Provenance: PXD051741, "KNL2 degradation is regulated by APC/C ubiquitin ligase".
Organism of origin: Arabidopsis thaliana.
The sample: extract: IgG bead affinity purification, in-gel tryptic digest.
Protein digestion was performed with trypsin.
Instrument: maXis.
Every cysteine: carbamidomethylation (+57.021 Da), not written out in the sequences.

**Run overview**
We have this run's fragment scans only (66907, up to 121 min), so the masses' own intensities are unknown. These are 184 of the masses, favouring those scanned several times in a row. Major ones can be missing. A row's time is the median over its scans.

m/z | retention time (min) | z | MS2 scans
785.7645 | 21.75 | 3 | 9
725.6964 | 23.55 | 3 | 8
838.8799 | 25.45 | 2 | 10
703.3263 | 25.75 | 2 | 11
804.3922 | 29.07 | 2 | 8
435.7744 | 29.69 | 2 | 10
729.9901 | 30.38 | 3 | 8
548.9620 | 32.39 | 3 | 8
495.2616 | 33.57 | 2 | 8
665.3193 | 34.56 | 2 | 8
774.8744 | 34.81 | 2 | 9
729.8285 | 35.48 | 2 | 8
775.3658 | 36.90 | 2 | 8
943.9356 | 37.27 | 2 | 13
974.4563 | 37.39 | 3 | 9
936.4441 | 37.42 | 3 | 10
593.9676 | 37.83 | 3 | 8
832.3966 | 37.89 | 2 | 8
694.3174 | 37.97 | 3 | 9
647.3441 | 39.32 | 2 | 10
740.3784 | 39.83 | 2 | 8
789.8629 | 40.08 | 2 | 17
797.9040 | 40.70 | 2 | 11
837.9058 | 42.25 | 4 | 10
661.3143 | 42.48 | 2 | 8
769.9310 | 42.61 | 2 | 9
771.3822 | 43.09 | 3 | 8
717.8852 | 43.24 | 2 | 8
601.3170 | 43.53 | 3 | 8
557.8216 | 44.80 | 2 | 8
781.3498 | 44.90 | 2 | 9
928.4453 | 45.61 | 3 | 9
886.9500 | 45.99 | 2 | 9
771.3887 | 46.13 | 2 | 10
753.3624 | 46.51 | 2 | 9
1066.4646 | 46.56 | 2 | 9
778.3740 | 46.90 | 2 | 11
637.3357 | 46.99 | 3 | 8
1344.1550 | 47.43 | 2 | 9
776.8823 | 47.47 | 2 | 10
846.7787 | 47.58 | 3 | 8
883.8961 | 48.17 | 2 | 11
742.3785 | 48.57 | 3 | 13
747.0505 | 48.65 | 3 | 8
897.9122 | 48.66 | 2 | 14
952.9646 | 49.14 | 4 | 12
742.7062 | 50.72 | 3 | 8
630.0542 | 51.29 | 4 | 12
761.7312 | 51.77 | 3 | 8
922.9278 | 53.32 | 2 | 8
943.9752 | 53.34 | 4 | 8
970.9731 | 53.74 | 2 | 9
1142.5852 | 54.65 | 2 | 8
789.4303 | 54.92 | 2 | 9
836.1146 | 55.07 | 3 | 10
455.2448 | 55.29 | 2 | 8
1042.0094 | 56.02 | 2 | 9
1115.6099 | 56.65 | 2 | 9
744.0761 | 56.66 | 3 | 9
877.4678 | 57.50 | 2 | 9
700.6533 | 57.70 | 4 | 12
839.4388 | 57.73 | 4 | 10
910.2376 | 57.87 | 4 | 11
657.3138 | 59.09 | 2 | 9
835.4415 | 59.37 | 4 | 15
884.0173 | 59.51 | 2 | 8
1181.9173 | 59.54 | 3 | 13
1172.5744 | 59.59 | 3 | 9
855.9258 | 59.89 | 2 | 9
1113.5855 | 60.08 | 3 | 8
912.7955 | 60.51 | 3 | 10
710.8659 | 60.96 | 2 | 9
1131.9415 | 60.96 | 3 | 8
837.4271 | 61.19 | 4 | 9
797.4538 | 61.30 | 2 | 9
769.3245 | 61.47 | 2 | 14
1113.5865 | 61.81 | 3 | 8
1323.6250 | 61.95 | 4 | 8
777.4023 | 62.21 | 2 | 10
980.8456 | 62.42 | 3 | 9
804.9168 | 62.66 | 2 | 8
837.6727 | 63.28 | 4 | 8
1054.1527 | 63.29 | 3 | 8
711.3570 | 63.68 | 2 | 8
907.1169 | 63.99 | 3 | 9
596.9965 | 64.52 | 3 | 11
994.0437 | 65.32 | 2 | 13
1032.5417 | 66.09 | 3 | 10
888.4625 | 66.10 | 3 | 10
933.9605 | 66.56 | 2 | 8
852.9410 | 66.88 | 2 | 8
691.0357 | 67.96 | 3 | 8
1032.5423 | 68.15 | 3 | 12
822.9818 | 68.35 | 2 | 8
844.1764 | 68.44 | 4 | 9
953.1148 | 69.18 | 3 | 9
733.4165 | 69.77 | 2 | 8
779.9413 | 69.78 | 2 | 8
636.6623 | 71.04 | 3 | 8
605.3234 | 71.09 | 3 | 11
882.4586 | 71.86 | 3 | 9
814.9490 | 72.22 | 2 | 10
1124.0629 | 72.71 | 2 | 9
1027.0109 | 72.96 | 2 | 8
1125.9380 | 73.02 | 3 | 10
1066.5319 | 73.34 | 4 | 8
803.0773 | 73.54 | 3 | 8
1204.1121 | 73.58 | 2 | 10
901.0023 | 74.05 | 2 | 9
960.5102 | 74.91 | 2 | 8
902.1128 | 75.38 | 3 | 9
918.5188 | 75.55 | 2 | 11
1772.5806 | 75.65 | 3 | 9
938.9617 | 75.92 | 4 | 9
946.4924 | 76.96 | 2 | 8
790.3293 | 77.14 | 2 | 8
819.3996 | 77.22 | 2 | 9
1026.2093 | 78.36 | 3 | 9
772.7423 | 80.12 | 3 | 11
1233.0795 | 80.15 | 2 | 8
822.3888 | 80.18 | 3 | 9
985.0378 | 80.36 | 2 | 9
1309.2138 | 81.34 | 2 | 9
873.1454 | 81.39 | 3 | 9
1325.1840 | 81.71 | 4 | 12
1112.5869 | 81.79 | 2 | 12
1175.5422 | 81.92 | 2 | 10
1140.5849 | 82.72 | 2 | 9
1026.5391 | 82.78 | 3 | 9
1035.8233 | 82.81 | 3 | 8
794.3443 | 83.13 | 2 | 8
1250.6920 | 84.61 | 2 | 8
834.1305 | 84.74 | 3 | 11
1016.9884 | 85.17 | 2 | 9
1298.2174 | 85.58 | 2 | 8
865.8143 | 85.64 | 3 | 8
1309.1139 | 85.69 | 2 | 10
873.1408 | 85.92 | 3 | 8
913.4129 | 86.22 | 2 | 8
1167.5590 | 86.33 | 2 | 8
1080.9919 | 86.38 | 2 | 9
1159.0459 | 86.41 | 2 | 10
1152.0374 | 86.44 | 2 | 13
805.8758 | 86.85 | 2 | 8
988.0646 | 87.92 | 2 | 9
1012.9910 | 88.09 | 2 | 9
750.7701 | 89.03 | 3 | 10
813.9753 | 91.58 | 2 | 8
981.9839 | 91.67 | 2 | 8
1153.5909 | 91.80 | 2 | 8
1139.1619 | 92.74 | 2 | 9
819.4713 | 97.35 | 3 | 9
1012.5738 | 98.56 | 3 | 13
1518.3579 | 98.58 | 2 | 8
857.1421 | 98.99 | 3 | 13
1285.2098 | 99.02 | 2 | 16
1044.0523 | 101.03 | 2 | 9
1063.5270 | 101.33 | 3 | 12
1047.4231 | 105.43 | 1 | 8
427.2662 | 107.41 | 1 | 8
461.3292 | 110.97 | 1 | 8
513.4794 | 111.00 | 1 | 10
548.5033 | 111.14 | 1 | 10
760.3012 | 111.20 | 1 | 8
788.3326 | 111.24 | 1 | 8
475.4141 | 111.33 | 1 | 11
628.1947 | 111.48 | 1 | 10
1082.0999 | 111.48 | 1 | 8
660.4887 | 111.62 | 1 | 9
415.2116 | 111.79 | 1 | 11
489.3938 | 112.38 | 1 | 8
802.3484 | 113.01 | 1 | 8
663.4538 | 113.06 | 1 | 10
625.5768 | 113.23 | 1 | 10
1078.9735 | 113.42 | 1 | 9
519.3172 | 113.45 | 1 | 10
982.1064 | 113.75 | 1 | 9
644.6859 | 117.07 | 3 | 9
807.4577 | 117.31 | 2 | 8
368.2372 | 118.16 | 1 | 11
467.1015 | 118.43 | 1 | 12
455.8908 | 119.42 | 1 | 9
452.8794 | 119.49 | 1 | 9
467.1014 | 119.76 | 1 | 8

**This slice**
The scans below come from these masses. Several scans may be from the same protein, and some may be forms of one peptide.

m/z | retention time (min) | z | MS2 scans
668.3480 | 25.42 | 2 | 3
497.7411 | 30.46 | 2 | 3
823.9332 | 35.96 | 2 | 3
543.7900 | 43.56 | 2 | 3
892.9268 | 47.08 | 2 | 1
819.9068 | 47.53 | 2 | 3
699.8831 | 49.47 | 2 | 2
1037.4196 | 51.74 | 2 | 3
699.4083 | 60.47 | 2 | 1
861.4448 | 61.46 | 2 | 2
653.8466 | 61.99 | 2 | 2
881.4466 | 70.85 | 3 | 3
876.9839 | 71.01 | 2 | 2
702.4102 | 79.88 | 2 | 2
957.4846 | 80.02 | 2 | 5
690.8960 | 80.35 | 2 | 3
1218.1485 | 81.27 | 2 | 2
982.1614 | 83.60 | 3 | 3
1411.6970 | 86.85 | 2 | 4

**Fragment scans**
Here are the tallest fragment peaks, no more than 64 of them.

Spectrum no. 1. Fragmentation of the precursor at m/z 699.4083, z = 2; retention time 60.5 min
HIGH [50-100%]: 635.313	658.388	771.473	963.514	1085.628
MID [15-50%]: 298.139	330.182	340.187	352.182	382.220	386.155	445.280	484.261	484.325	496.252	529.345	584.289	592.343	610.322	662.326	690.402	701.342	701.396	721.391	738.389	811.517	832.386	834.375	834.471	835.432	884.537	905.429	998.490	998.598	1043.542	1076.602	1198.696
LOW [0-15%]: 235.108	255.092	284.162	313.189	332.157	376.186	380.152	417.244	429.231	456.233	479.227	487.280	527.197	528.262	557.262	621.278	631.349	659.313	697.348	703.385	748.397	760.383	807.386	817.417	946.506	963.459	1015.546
Fragment ions: 771.47 is y7, 658.39 is y6, 1085.63 is y10, 529.35 is y5, 998.60 is y9, 610.32 is b6-NH3, 690.40 is precursor-H2O(2+), 496.25 is b5-H2O, 313.19 is b3
Candidates:
#1 QALSNLIEGALLR | near certain

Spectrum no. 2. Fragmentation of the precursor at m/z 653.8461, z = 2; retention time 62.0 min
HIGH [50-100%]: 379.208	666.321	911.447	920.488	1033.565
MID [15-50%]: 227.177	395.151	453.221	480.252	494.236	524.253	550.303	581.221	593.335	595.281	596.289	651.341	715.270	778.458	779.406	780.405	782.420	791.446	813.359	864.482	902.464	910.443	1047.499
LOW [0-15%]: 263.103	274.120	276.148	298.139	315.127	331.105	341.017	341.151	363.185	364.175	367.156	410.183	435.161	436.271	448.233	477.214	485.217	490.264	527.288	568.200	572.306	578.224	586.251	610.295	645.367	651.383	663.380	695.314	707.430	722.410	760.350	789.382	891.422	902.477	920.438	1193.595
Fragment ions: 1033.57 is y8, 920.49 is y7, 791.45 is y6, 550.30 is y4, 663.38 is y5, 274.12 is b2, 645.37 is y5-H2O, 902.48 is y7-H2O, 1193.60 is y9
Candidates:
#1 LCLEQLDLFR | near certain

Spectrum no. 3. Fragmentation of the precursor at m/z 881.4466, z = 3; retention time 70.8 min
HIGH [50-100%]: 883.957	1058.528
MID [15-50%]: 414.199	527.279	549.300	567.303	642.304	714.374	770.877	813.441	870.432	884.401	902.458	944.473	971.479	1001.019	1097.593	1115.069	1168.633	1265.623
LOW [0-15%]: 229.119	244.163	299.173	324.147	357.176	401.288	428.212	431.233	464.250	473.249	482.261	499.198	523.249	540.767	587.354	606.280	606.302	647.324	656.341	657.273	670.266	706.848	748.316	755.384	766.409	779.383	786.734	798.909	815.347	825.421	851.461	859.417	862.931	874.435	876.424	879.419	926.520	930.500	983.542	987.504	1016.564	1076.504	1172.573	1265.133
Fragment ions: 1058.53 is y19(2+), 414.20 is b4, 714.37 is y5, 1097.59 is y10, 944.47 is y17(2+), 642.30 is b6, 527.28 is b5, 902.46 is b8, 770.88 is y14(2+), 1115.07 is y20(2+), 549.30 is y10(2+), 1168.63 is y11, 1001.02 is y18(2+), 813.44 is y6, 567.30 is y4, 971.48 is b9-H2O, 755.38 is b7, 357.18 is int(QDL), 1265.13 is y23(2+), 706.85 is y13(2+), 1172.57 is y21(2+), 983.54 is y8, 926.52 is y7, 229.12 is int(DL), 299.17 is b3, 244.16 is y2, 324.15 is int(WH)
Candidates:
#1 IGQDLDLFSIQDEAGGGLVFWHPK | near certain

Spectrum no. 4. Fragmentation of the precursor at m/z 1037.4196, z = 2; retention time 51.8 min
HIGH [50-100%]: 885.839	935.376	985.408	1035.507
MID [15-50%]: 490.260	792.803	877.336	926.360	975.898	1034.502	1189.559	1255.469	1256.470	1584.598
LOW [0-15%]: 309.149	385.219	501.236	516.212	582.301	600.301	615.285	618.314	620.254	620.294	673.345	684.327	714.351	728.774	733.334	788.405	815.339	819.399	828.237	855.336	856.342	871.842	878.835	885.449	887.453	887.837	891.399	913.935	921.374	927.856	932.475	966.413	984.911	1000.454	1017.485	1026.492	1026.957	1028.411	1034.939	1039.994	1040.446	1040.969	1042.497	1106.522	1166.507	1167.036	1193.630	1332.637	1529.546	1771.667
Fragment ions: nothing assigned
Candidates: unknown

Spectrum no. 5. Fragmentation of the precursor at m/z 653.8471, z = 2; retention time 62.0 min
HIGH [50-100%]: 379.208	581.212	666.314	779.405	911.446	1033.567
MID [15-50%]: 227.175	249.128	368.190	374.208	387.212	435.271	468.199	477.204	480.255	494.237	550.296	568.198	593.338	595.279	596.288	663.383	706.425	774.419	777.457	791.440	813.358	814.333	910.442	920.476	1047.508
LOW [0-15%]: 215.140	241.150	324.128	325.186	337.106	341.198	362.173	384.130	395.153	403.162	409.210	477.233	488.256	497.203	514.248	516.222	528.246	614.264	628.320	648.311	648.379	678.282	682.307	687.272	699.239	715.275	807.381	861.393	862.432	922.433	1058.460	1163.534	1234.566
Same precursor as scan 2 and at about the same time. The peaks in common include scan 2's y4, y5, y6, y7 and y8.
Fragment ions: 1033.57 is y8, 920.48 is y7, 791.44 is y6, 550.30 is y4, 663.38 is y5, 387.21 is b3, 435.27 is y3, 774.42 is y6-NH3
Candidates:
#1 LCLEQLDLFR | very likely

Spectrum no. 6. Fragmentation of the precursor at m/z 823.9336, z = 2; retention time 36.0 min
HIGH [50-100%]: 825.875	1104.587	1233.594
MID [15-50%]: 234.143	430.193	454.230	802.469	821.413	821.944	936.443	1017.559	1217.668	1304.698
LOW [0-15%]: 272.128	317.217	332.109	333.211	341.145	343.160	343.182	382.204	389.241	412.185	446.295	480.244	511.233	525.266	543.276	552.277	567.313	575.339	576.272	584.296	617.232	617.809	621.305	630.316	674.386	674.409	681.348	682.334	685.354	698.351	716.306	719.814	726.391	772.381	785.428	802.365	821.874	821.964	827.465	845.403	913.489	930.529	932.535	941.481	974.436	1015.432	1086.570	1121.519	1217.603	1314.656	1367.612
Fragment ions: 1104.59 is y10, 1217.67 is y11, 430.19 is b5, 234.14 is y2, 1304.70 is y12, 1017.56 is y9, 802.47 is y7, 525.27 is b6-H2O, 412.19 is b5-H2O, 446.30 is y4, 272.13 is b3, 543.28 is b6, 575.34 is y5, 343.16 is b4, 333.21 is y3, 1314.66 is b13, 630.32 is b7, 674.41 is y6, 1086.57 is y10-H2O, 930.53 is y8, 913.49 is y8-NH3, 845.40 is b9, 785.43 is y7-NH3
Candidates:
#1 AAEASLSSQQVELVSK | near certain

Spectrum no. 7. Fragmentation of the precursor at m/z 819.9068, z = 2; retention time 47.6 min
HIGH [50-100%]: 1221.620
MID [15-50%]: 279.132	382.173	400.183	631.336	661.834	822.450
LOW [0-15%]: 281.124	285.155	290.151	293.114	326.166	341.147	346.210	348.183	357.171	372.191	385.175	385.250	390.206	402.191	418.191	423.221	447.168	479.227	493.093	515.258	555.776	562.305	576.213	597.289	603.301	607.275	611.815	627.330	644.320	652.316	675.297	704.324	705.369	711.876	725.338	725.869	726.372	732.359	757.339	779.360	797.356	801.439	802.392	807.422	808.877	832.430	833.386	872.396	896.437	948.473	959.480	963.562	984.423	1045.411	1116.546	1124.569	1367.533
Fragment ions: 1221.62 is y10, 400.18 is b5-H2O, 661.83 is y11(2+), 725.34 is b8-H2O, 896.44 is y7, 1124.57 is y9, 732.36 is y6-NH3, 418.19 is b5
Candidates:
#1 GASTTPVEFTQMIEK | very likely

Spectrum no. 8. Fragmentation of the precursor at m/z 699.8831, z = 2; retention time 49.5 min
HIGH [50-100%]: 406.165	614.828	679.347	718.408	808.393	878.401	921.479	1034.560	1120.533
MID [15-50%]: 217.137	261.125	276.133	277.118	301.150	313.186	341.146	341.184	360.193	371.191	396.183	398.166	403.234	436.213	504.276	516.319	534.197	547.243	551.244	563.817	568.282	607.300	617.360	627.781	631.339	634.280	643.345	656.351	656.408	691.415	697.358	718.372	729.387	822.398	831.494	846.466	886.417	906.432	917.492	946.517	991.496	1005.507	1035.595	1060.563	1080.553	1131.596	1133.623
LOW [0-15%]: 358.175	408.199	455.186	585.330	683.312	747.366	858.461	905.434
Fragment ions: 718.41 is y6, 614.83 is y11(2+), 1060.56 is y9, 831.49 is y7, 617.36 is y5, 504.28 is y4, 643.35 is y12(2+), 436.21 is b5-NH3, 398.17 is int(PAND), 1131.60 is y10, 946.52 is y8, 403.23 is y3, 551.24 is b6-NH3
Candidates:
#1 LGPANDLTLTLDR | near certain
Looks chimeric with: FEELCSDLLDR (2+), giving 277.12 is b2, 631.34 is y5, 718.37 is y6, 878.40 is y7, 1120.53 is y9

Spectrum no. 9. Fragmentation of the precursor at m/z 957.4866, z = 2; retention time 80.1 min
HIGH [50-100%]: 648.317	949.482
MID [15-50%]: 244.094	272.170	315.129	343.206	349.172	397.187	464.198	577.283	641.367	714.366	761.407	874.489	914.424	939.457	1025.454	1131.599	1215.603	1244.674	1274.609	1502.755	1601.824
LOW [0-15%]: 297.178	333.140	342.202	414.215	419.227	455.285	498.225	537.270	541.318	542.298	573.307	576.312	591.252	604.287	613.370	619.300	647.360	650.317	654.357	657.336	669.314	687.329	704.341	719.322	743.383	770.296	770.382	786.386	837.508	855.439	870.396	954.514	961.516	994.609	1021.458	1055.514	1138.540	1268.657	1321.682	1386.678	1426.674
Fragment ions: 641.37 is b5, 315.13 is y3-H2O, 342.20 is b3, 719.32 is y7, 333.14 is y3, 1386.68 is y14, 613.37 is a5
Candidates:
#1 VELWLPAFPAAVSEANEA | very likely

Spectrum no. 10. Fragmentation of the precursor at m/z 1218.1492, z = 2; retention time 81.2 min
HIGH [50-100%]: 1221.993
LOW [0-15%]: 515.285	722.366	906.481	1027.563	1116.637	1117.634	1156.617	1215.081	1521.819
Fragment ions: 1521.82 is y13, 1117.63 is y10 isotope, 1156.62 is b11, 1116.64 is y10, 1027.56 is b10, 906.48 is y8
Candidates:
#1 GVSELDLSILEYPLPSEIFVSK | toss-up

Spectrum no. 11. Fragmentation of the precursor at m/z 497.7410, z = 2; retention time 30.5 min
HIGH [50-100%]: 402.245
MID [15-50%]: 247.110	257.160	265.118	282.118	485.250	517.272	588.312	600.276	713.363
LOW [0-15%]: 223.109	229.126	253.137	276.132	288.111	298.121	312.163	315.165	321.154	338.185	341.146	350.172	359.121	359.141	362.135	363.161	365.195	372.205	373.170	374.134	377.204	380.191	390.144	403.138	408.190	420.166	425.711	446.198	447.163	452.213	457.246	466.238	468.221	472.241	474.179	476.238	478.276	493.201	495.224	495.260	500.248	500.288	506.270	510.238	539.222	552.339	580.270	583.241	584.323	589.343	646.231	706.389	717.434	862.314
Fragment ions: 485.25 is y3, 600.28 is y4, 713.36 is y5, 282.12 is b3, 468.22 is y3-NH3, 338.19 is y2, 510.24 is b5, 321.15 is y2-NH3, 583.24 is y4-NH3, 425.71 is y6(2+)
Candidates:
#1 SGHLDFYR | near certain

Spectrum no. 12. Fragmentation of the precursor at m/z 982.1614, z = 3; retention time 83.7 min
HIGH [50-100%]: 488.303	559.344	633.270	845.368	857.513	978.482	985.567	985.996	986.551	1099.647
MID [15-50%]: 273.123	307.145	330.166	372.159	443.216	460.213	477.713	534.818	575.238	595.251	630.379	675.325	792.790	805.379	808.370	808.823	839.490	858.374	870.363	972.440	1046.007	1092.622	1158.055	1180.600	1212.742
Fragment ions: 857.51 is y8, 985.57 is y9, 488.30 is y4, 559.34 is y5, 1158.06 is b20(2+), 595.25 is b5, 858.37 is b15-H2O(2+), 630.38 is y6, 808.82 is b14-H2O(2+), 870.36 is b7, 839.49 is y8-H2O
Candidates:
#1 NDHDIFQTFEGDNTVLLQQVAADLLK | very likely

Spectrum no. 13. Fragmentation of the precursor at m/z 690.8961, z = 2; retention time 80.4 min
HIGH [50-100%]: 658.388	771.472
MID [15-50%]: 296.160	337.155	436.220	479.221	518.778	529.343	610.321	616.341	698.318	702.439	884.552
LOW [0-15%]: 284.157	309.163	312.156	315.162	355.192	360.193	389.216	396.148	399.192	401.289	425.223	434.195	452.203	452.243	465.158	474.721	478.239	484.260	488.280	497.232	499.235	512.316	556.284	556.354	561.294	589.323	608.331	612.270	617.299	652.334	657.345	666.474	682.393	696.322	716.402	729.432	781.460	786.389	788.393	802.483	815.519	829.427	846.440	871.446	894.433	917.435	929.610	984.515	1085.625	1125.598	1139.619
Against scan 1, this peptide measures about 17.02 Da lighter. Shared peaks include scan 1's y5, y6, y7 and y10. Moved by the same mass: scan 1's b3 to 296.16.
Fragment ions: 771.47 is y7, 658.39 is y6, 610.32 is b6, 529.34 is y5, 296.16 is b3, 884.55 is y8, 479.22 is b5-H2O, 497.23 is b5, 1085.63 is y10, 512.32 is y5-NH3, 682.39 is precursor-NH3(2+), 401.29 is y3
Candidates:
#1 (-17.03)-QALSNLIEGALLR | near certain

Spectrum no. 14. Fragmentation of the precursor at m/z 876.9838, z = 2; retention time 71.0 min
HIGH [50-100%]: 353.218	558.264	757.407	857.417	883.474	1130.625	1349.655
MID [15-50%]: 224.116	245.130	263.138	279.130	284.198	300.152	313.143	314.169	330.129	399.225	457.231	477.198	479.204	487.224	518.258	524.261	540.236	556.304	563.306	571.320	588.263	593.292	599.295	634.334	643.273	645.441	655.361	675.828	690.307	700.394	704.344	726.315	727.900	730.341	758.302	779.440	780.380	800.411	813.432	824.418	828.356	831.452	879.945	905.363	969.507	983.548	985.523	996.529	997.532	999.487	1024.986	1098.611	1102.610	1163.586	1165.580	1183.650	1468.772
Fragment ions: 757.41 is y7, 883.47 is b8, 985.52 is y9, 700.39 is y6, 284.20 is b3, 1098.61 is y10, 655.36 is b6
Candidates:
#1 AVILEELDLGPDDLLK | very likely

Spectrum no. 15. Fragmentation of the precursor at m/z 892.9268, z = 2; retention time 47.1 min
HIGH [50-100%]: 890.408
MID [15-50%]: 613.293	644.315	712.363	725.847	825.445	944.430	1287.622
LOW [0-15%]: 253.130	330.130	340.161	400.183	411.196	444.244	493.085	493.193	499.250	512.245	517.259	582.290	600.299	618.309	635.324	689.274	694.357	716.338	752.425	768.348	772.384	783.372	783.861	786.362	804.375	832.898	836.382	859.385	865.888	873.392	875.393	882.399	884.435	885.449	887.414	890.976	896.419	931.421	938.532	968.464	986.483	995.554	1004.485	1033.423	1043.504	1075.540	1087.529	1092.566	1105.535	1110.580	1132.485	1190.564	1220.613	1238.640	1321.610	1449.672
Fragment ions: 1033.42 is y9, 752.43 is b9, 716.34 is y13(2+), 1132.49 is y10
Candidates:
#1 APAGGSLVVIDDDGPDMR | toss-up

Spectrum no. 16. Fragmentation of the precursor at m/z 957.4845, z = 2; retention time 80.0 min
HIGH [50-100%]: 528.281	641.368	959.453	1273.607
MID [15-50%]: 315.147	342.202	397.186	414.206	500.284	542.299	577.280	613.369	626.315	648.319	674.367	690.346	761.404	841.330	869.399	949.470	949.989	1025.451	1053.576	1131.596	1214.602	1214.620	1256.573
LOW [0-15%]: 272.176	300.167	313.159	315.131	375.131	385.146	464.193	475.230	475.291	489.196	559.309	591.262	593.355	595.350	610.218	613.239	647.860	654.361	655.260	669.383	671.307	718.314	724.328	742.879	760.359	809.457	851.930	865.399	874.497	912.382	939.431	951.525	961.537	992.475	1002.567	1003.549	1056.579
Fragment ions: 1273.61 is y13, 641.37 is b5, 528.28 is b4, 613.37 is a5, 342.20 is b3, 542.30 is int(ELWL), 500.28 is a4, 1256.57 is y13-NH3, 1053.58 is b9, 315.13 is y3-H2O, 809.46 is b7
Candidates:
#1 VELWLPAFPAAVSEANEA | very likely

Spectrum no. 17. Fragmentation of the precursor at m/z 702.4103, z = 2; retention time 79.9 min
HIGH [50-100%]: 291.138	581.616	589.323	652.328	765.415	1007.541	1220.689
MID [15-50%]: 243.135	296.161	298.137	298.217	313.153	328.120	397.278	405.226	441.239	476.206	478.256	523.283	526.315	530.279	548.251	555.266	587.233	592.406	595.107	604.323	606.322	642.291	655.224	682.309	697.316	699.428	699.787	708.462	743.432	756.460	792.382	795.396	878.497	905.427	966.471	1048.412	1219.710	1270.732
Fragment ions: 652.33 is y6, 765.42 is y7, 1007.54 is y9, 878.50 is y8, 523.28 is y5, 526.32 is b5, 397.28 is b4, 1219.71 is y11, 298.22 is b3
Candidates:
#1 AILVELLEAFASK | near certain

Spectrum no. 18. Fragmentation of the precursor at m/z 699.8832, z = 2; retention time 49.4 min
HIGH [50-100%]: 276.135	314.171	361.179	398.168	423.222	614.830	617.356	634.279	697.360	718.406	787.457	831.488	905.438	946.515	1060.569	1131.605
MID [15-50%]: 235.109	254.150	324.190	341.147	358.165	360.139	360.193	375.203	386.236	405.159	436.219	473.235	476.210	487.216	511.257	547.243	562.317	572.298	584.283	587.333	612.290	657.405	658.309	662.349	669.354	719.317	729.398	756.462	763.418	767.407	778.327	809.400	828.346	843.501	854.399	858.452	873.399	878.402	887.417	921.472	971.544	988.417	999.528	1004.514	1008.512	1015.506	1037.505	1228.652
Same precursor as scan 8 and at about the same time. Shared peaks include scan 8's y5, y6, y7, y8, y9, y10 and y11(2+).
Fragment ions: 718.41 is y6, 1060.57 is y9, 614.83 is y11(2+), 1131.61 is y10, 398.17 is int(PAND), 946.52 is y8, 831.49 is y7, 617.36 is y5, 436.22 is b5-NH3, 1228.65 is y11
Candidates:
#1 LGPANDLTLTLDR | near certain

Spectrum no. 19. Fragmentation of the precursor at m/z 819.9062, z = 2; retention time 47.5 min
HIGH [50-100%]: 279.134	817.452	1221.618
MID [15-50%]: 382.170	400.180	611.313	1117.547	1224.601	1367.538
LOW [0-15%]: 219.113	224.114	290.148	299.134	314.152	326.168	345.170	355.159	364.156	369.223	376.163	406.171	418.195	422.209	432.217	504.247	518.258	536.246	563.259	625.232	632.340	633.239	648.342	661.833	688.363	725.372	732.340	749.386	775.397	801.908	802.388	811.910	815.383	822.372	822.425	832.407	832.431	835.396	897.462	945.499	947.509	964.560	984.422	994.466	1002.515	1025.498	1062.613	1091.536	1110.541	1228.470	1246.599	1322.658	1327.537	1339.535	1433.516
The same precursor as scan 7 and at about the same time. Shared peaks include scan 7's b5, y10 and y11(2+).
Fragment ions: 1221.62 is y10, 400.18 is b5-H2O, 611.31 is y10(2+), 1322.66 is y11, 1025.50 is y8, 418.20 is b5, 299.13 is b4-H2O, 661.83 is y11(2+), 749.39 is y6, 648.34 is y5, 504.25 is y8-H2O(2+)
Candidates:
#1 GASTTPVEFTQMIEK | very likely

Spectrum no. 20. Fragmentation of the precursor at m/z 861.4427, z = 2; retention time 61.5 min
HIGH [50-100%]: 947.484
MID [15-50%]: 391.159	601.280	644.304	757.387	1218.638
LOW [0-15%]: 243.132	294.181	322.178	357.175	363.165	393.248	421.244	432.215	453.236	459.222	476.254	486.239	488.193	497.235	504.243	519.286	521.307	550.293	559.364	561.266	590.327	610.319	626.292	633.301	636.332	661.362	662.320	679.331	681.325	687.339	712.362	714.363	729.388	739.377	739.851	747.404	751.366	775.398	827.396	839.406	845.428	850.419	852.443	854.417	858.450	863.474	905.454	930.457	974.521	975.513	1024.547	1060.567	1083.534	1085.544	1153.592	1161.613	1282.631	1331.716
Fragment ions: 947.48 is y8, 1218.64 is y11, 757.39 is b8-H2O, 391.16 is b4, 644.30 is b7-H2O, 1060.57 is y9, 1161.61 is y10, 1331.72 is y12, 357.18 is int(GGEL), 662.32 is b7, 504.24 is b5, 775.40 is b8, 751.37 is y6, 486.24 is b5-H2O, 243.13 is int(EL), 747.40 is a8, 636.33 is y5, 930.46 is y8-NH3, 561.27 is b6, 852.44 is precursor-H2O(2+), 521.31 is y4, 363.17 is a4, 850.42 is y7
Candidates:
#1 FGGELGTIPVDDFINK | near certain

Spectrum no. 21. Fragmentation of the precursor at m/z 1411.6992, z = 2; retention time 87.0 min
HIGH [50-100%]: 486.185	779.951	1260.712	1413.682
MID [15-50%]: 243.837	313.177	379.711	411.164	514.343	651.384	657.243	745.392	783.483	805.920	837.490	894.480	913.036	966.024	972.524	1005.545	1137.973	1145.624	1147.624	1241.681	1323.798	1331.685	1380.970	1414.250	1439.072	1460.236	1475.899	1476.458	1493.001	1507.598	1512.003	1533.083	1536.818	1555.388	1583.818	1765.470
Fragment ions: nothing assigned
Candidates: none found

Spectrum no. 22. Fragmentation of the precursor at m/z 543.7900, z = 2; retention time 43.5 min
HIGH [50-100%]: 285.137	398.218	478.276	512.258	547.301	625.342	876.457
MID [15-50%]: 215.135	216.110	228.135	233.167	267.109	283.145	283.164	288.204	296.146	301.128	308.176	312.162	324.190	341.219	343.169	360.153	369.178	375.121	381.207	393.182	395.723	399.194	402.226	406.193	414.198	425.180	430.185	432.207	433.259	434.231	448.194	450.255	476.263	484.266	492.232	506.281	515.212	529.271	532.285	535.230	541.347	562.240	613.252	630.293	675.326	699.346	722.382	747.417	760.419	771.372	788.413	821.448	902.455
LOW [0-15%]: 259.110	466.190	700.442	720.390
Fragment ions: nothing assigned
Candidates: no reliable match

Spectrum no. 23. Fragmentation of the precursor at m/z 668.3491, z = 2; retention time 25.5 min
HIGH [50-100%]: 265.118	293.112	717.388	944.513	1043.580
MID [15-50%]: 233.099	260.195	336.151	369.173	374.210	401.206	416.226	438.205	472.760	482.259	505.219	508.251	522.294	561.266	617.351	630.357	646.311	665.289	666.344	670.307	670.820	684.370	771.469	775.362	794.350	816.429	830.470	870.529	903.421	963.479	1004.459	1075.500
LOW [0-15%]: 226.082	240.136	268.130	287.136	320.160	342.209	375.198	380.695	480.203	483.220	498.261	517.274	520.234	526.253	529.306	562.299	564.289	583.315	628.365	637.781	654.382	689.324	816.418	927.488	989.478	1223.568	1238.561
Fragment ions: 944.51 is y8, 717.39 is y6, 265.12 is a2, 293.11 is b2, 1043.58 is y9, 830.47 is y7, 522.29 is y9(2+), 630.36 is y5, 963.48 is b8, 472.76 is y8(2+), 529.31 is y4, 927.49 is y8-NH3
Candidates:
#1 YEVNLSTRPEK | near certain

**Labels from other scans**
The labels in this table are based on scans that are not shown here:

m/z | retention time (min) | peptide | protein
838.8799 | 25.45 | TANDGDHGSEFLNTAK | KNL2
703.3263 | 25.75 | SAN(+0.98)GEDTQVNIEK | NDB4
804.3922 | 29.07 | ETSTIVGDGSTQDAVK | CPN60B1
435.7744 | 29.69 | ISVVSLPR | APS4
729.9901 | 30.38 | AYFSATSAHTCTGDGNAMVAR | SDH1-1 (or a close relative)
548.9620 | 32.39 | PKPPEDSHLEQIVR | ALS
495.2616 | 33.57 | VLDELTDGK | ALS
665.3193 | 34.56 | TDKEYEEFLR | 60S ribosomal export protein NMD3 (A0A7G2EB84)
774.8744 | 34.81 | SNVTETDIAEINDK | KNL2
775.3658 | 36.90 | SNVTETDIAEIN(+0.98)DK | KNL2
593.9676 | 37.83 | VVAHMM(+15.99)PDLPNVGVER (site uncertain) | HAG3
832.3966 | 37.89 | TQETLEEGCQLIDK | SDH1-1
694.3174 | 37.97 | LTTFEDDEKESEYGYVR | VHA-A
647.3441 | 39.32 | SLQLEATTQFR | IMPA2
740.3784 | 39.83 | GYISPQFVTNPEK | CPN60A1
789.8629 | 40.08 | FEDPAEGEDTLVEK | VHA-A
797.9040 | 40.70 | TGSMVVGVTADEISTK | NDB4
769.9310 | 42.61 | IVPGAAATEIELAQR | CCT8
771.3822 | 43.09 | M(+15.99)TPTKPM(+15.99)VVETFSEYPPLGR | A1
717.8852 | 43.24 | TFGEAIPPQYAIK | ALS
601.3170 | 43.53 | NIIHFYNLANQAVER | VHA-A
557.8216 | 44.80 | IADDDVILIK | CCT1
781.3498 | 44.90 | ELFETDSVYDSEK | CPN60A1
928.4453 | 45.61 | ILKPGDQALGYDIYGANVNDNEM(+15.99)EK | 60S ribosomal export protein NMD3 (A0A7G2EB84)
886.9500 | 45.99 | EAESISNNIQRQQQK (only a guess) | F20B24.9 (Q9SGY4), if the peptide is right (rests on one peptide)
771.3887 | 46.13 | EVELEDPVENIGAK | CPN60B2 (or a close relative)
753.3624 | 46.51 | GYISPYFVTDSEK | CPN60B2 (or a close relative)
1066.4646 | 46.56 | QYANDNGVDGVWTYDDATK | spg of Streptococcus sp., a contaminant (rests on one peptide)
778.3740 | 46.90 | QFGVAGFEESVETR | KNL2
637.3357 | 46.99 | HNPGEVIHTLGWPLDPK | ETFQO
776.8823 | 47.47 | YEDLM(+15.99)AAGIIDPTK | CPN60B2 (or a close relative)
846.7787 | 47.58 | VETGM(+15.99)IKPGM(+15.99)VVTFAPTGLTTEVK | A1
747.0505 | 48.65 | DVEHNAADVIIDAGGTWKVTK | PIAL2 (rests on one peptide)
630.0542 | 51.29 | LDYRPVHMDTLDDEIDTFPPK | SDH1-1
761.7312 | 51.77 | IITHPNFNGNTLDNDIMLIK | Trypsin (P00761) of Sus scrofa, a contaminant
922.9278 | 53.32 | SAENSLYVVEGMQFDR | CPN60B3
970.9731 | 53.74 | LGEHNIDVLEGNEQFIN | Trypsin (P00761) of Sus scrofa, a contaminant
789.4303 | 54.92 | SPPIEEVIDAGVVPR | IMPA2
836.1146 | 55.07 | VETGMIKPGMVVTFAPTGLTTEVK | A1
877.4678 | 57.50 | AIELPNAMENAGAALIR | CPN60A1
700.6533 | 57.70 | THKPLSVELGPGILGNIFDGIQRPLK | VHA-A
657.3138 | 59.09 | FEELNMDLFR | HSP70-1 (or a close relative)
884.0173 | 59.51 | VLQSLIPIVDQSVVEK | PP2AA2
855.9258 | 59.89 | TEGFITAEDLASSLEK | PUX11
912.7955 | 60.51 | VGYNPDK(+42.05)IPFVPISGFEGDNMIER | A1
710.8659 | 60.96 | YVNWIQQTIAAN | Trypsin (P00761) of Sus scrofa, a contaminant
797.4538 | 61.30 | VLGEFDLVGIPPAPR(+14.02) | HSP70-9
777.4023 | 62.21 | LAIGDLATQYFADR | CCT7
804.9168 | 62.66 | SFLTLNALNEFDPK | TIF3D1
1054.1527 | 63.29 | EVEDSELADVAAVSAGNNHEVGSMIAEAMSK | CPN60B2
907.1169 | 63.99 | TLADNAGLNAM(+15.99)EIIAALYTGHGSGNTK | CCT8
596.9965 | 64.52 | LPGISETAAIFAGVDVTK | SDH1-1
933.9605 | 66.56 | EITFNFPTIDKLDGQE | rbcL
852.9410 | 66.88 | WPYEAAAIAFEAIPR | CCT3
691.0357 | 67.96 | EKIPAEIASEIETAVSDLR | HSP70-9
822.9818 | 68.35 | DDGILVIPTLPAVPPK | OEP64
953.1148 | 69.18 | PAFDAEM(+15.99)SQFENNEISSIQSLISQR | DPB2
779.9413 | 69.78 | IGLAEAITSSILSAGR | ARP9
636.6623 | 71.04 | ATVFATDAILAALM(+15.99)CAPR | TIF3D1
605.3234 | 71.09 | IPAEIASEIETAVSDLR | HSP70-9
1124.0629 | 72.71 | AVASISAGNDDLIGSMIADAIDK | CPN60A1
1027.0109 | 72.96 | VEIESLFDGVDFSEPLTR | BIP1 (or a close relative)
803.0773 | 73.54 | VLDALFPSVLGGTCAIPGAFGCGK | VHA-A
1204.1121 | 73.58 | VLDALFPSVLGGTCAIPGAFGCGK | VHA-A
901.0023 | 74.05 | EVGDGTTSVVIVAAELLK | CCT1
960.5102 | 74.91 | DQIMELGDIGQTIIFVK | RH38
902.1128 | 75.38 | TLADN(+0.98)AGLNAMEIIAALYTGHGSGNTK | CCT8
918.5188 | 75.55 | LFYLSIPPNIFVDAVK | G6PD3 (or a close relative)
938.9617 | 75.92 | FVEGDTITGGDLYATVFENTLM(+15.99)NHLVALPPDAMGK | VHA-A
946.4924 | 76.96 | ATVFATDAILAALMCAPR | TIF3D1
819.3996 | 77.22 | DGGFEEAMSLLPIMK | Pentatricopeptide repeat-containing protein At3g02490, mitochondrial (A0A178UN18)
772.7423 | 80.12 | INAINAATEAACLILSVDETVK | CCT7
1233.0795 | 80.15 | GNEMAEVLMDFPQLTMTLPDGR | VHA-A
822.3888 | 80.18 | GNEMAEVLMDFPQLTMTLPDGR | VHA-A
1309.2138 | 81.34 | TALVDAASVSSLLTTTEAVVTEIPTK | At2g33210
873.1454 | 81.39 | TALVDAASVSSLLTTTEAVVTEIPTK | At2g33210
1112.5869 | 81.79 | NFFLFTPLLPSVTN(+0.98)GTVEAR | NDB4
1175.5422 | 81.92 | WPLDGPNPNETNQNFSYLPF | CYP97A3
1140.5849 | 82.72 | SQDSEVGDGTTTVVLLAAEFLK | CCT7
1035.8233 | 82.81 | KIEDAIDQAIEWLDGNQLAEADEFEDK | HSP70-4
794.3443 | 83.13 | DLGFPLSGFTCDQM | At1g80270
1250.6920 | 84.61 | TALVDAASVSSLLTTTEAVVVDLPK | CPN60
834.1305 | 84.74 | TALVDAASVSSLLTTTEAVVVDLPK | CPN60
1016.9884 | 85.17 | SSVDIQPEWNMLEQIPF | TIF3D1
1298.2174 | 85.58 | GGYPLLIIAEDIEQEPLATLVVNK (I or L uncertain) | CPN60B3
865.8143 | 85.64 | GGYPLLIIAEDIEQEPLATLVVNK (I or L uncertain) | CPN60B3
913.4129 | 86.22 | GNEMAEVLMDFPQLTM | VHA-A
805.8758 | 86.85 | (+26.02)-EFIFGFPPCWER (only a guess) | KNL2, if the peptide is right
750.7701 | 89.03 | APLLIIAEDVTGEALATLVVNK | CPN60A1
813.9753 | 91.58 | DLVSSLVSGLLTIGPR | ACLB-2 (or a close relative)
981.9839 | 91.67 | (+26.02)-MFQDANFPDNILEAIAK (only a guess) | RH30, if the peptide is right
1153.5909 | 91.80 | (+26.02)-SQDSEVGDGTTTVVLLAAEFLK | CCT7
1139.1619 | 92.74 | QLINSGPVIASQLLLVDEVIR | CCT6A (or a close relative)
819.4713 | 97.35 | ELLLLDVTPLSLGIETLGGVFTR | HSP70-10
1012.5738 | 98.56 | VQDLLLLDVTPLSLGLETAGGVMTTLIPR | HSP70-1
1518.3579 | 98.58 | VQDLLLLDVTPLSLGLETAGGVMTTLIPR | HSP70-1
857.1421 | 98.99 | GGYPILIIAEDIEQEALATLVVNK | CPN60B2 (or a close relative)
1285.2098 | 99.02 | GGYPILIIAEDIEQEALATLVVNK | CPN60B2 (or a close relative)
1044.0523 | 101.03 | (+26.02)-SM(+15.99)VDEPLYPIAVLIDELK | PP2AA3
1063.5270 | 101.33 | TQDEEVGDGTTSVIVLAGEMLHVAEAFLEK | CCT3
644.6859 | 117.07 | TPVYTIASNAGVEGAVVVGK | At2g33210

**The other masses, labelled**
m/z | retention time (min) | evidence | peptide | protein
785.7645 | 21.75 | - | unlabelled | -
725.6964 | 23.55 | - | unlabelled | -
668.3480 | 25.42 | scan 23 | YEVNLSTRPEK | EMB2761
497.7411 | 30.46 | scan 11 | SGHLDFYR | EMB2761
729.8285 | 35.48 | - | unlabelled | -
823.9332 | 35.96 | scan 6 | AAEASLSSQQVELVSK | CSK
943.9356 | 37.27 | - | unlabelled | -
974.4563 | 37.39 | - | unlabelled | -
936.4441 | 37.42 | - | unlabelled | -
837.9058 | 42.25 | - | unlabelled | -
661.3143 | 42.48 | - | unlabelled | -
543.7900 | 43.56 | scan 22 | unlabelled | -
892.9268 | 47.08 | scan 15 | APAGGSLVVIDDDGPDMR (uncertain) | CSK, if the peptide is right
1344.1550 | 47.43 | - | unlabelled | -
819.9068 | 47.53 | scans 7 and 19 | GASTTPVEFTQMIEK | CSK
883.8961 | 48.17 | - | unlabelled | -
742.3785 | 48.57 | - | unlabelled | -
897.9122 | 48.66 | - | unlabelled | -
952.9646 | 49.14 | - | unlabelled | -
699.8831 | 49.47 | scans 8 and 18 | LGPANDLTLTLDR | At3g59200
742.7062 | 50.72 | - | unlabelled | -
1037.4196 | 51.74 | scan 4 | unlabelled | -
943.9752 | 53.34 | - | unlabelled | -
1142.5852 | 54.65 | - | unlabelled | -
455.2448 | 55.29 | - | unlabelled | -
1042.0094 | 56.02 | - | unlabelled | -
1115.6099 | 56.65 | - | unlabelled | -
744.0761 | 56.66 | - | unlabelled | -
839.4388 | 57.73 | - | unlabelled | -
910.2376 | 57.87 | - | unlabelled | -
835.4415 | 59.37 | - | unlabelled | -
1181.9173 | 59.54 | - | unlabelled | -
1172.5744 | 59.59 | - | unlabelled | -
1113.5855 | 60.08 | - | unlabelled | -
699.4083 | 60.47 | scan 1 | QALSNLIEGALLR | CSK
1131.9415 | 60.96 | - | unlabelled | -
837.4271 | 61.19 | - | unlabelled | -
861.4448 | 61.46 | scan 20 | FGGELGTIPVDDFINK | a variant or close relative of EMB2761
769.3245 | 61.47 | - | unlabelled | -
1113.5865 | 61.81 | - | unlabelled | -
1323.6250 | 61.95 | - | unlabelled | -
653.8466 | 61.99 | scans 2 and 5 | LCLEQLDLFR | CSK
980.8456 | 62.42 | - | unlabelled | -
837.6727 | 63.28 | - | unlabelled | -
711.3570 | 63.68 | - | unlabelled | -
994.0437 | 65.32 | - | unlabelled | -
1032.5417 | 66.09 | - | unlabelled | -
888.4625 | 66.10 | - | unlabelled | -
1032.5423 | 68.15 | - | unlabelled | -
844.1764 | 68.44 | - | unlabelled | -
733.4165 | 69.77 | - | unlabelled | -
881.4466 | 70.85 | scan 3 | IGQDLDLFSIQDEAGGGLVFWHPK | EMB2761
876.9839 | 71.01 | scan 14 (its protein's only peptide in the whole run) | AVILEELDLGPDDLLK | At1g23400 (rests on one peptide)
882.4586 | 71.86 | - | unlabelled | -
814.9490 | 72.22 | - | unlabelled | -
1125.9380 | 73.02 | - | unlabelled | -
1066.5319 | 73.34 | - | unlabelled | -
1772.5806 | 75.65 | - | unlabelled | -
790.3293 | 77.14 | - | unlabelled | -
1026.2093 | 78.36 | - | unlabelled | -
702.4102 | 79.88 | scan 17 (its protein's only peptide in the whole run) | AILVELLEAFASK | NRPE7 (rests on one peptide)
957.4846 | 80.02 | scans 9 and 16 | VELWLPAFPAAVSEANEA | CSK
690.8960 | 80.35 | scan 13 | (-17.03)-QALSNLIEGALLR | CSK
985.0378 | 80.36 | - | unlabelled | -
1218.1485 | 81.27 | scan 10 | GVSELDLSILEYPLPSEIFVSK (uncertain) | At3g59200, if the peptide is right
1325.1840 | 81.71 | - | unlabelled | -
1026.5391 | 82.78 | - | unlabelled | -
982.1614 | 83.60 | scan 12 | NDHDIFQTFEGDNTVLLQQVAADLLK | ACX2
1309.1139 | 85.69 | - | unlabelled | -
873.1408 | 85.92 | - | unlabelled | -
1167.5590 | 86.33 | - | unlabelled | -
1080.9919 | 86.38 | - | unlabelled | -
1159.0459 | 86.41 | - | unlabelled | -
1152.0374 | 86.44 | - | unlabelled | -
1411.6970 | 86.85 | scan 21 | unlabelled | -
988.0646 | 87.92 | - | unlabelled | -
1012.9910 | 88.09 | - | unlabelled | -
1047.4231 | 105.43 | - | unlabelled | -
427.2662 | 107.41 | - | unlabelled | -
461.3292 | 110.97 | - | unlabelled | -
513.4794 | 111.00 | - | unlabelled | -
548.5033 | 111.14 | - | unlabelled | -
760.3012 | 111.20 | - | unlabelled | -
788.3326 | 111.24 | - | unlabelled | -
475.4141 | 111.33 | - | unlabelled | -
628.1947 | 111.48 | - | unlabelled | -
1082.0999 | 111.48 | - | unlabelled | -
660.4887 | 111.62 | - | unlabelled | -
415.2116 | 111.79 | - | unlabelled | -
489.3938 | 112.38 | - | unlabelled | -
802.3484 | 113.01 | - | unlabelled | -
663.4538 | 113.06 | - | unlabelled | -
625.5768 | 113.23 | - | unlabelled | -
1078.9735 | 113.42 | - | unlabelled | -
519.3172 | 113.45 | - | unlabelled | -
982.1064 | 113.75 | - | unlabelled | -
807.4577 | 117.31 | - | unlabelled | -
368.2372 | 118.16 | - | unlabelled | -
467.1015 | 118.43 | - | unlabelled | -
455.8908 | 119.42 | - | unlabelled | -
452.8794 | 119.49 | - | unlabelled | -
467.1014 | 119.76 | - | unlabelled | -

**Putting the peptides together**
- Scans 1, 2, 5, 6, 7, 9, 13, 16 and 19: 5 peptides of Chloroplast sensor kinase, chloroplastic (CSK, F4HVG8). These scans cover residues 89-103, 120-129, 184-199, 485-497 and 594-611 of its 611 residues. Scan 15 may belong here too.
- Scans 3, 11, 20 and 23: 4 peptides of Threonine--tRNA ligase, chloroplastic/mitochondrial 2 (EMB2761, F4IFC5) or of its close relatives.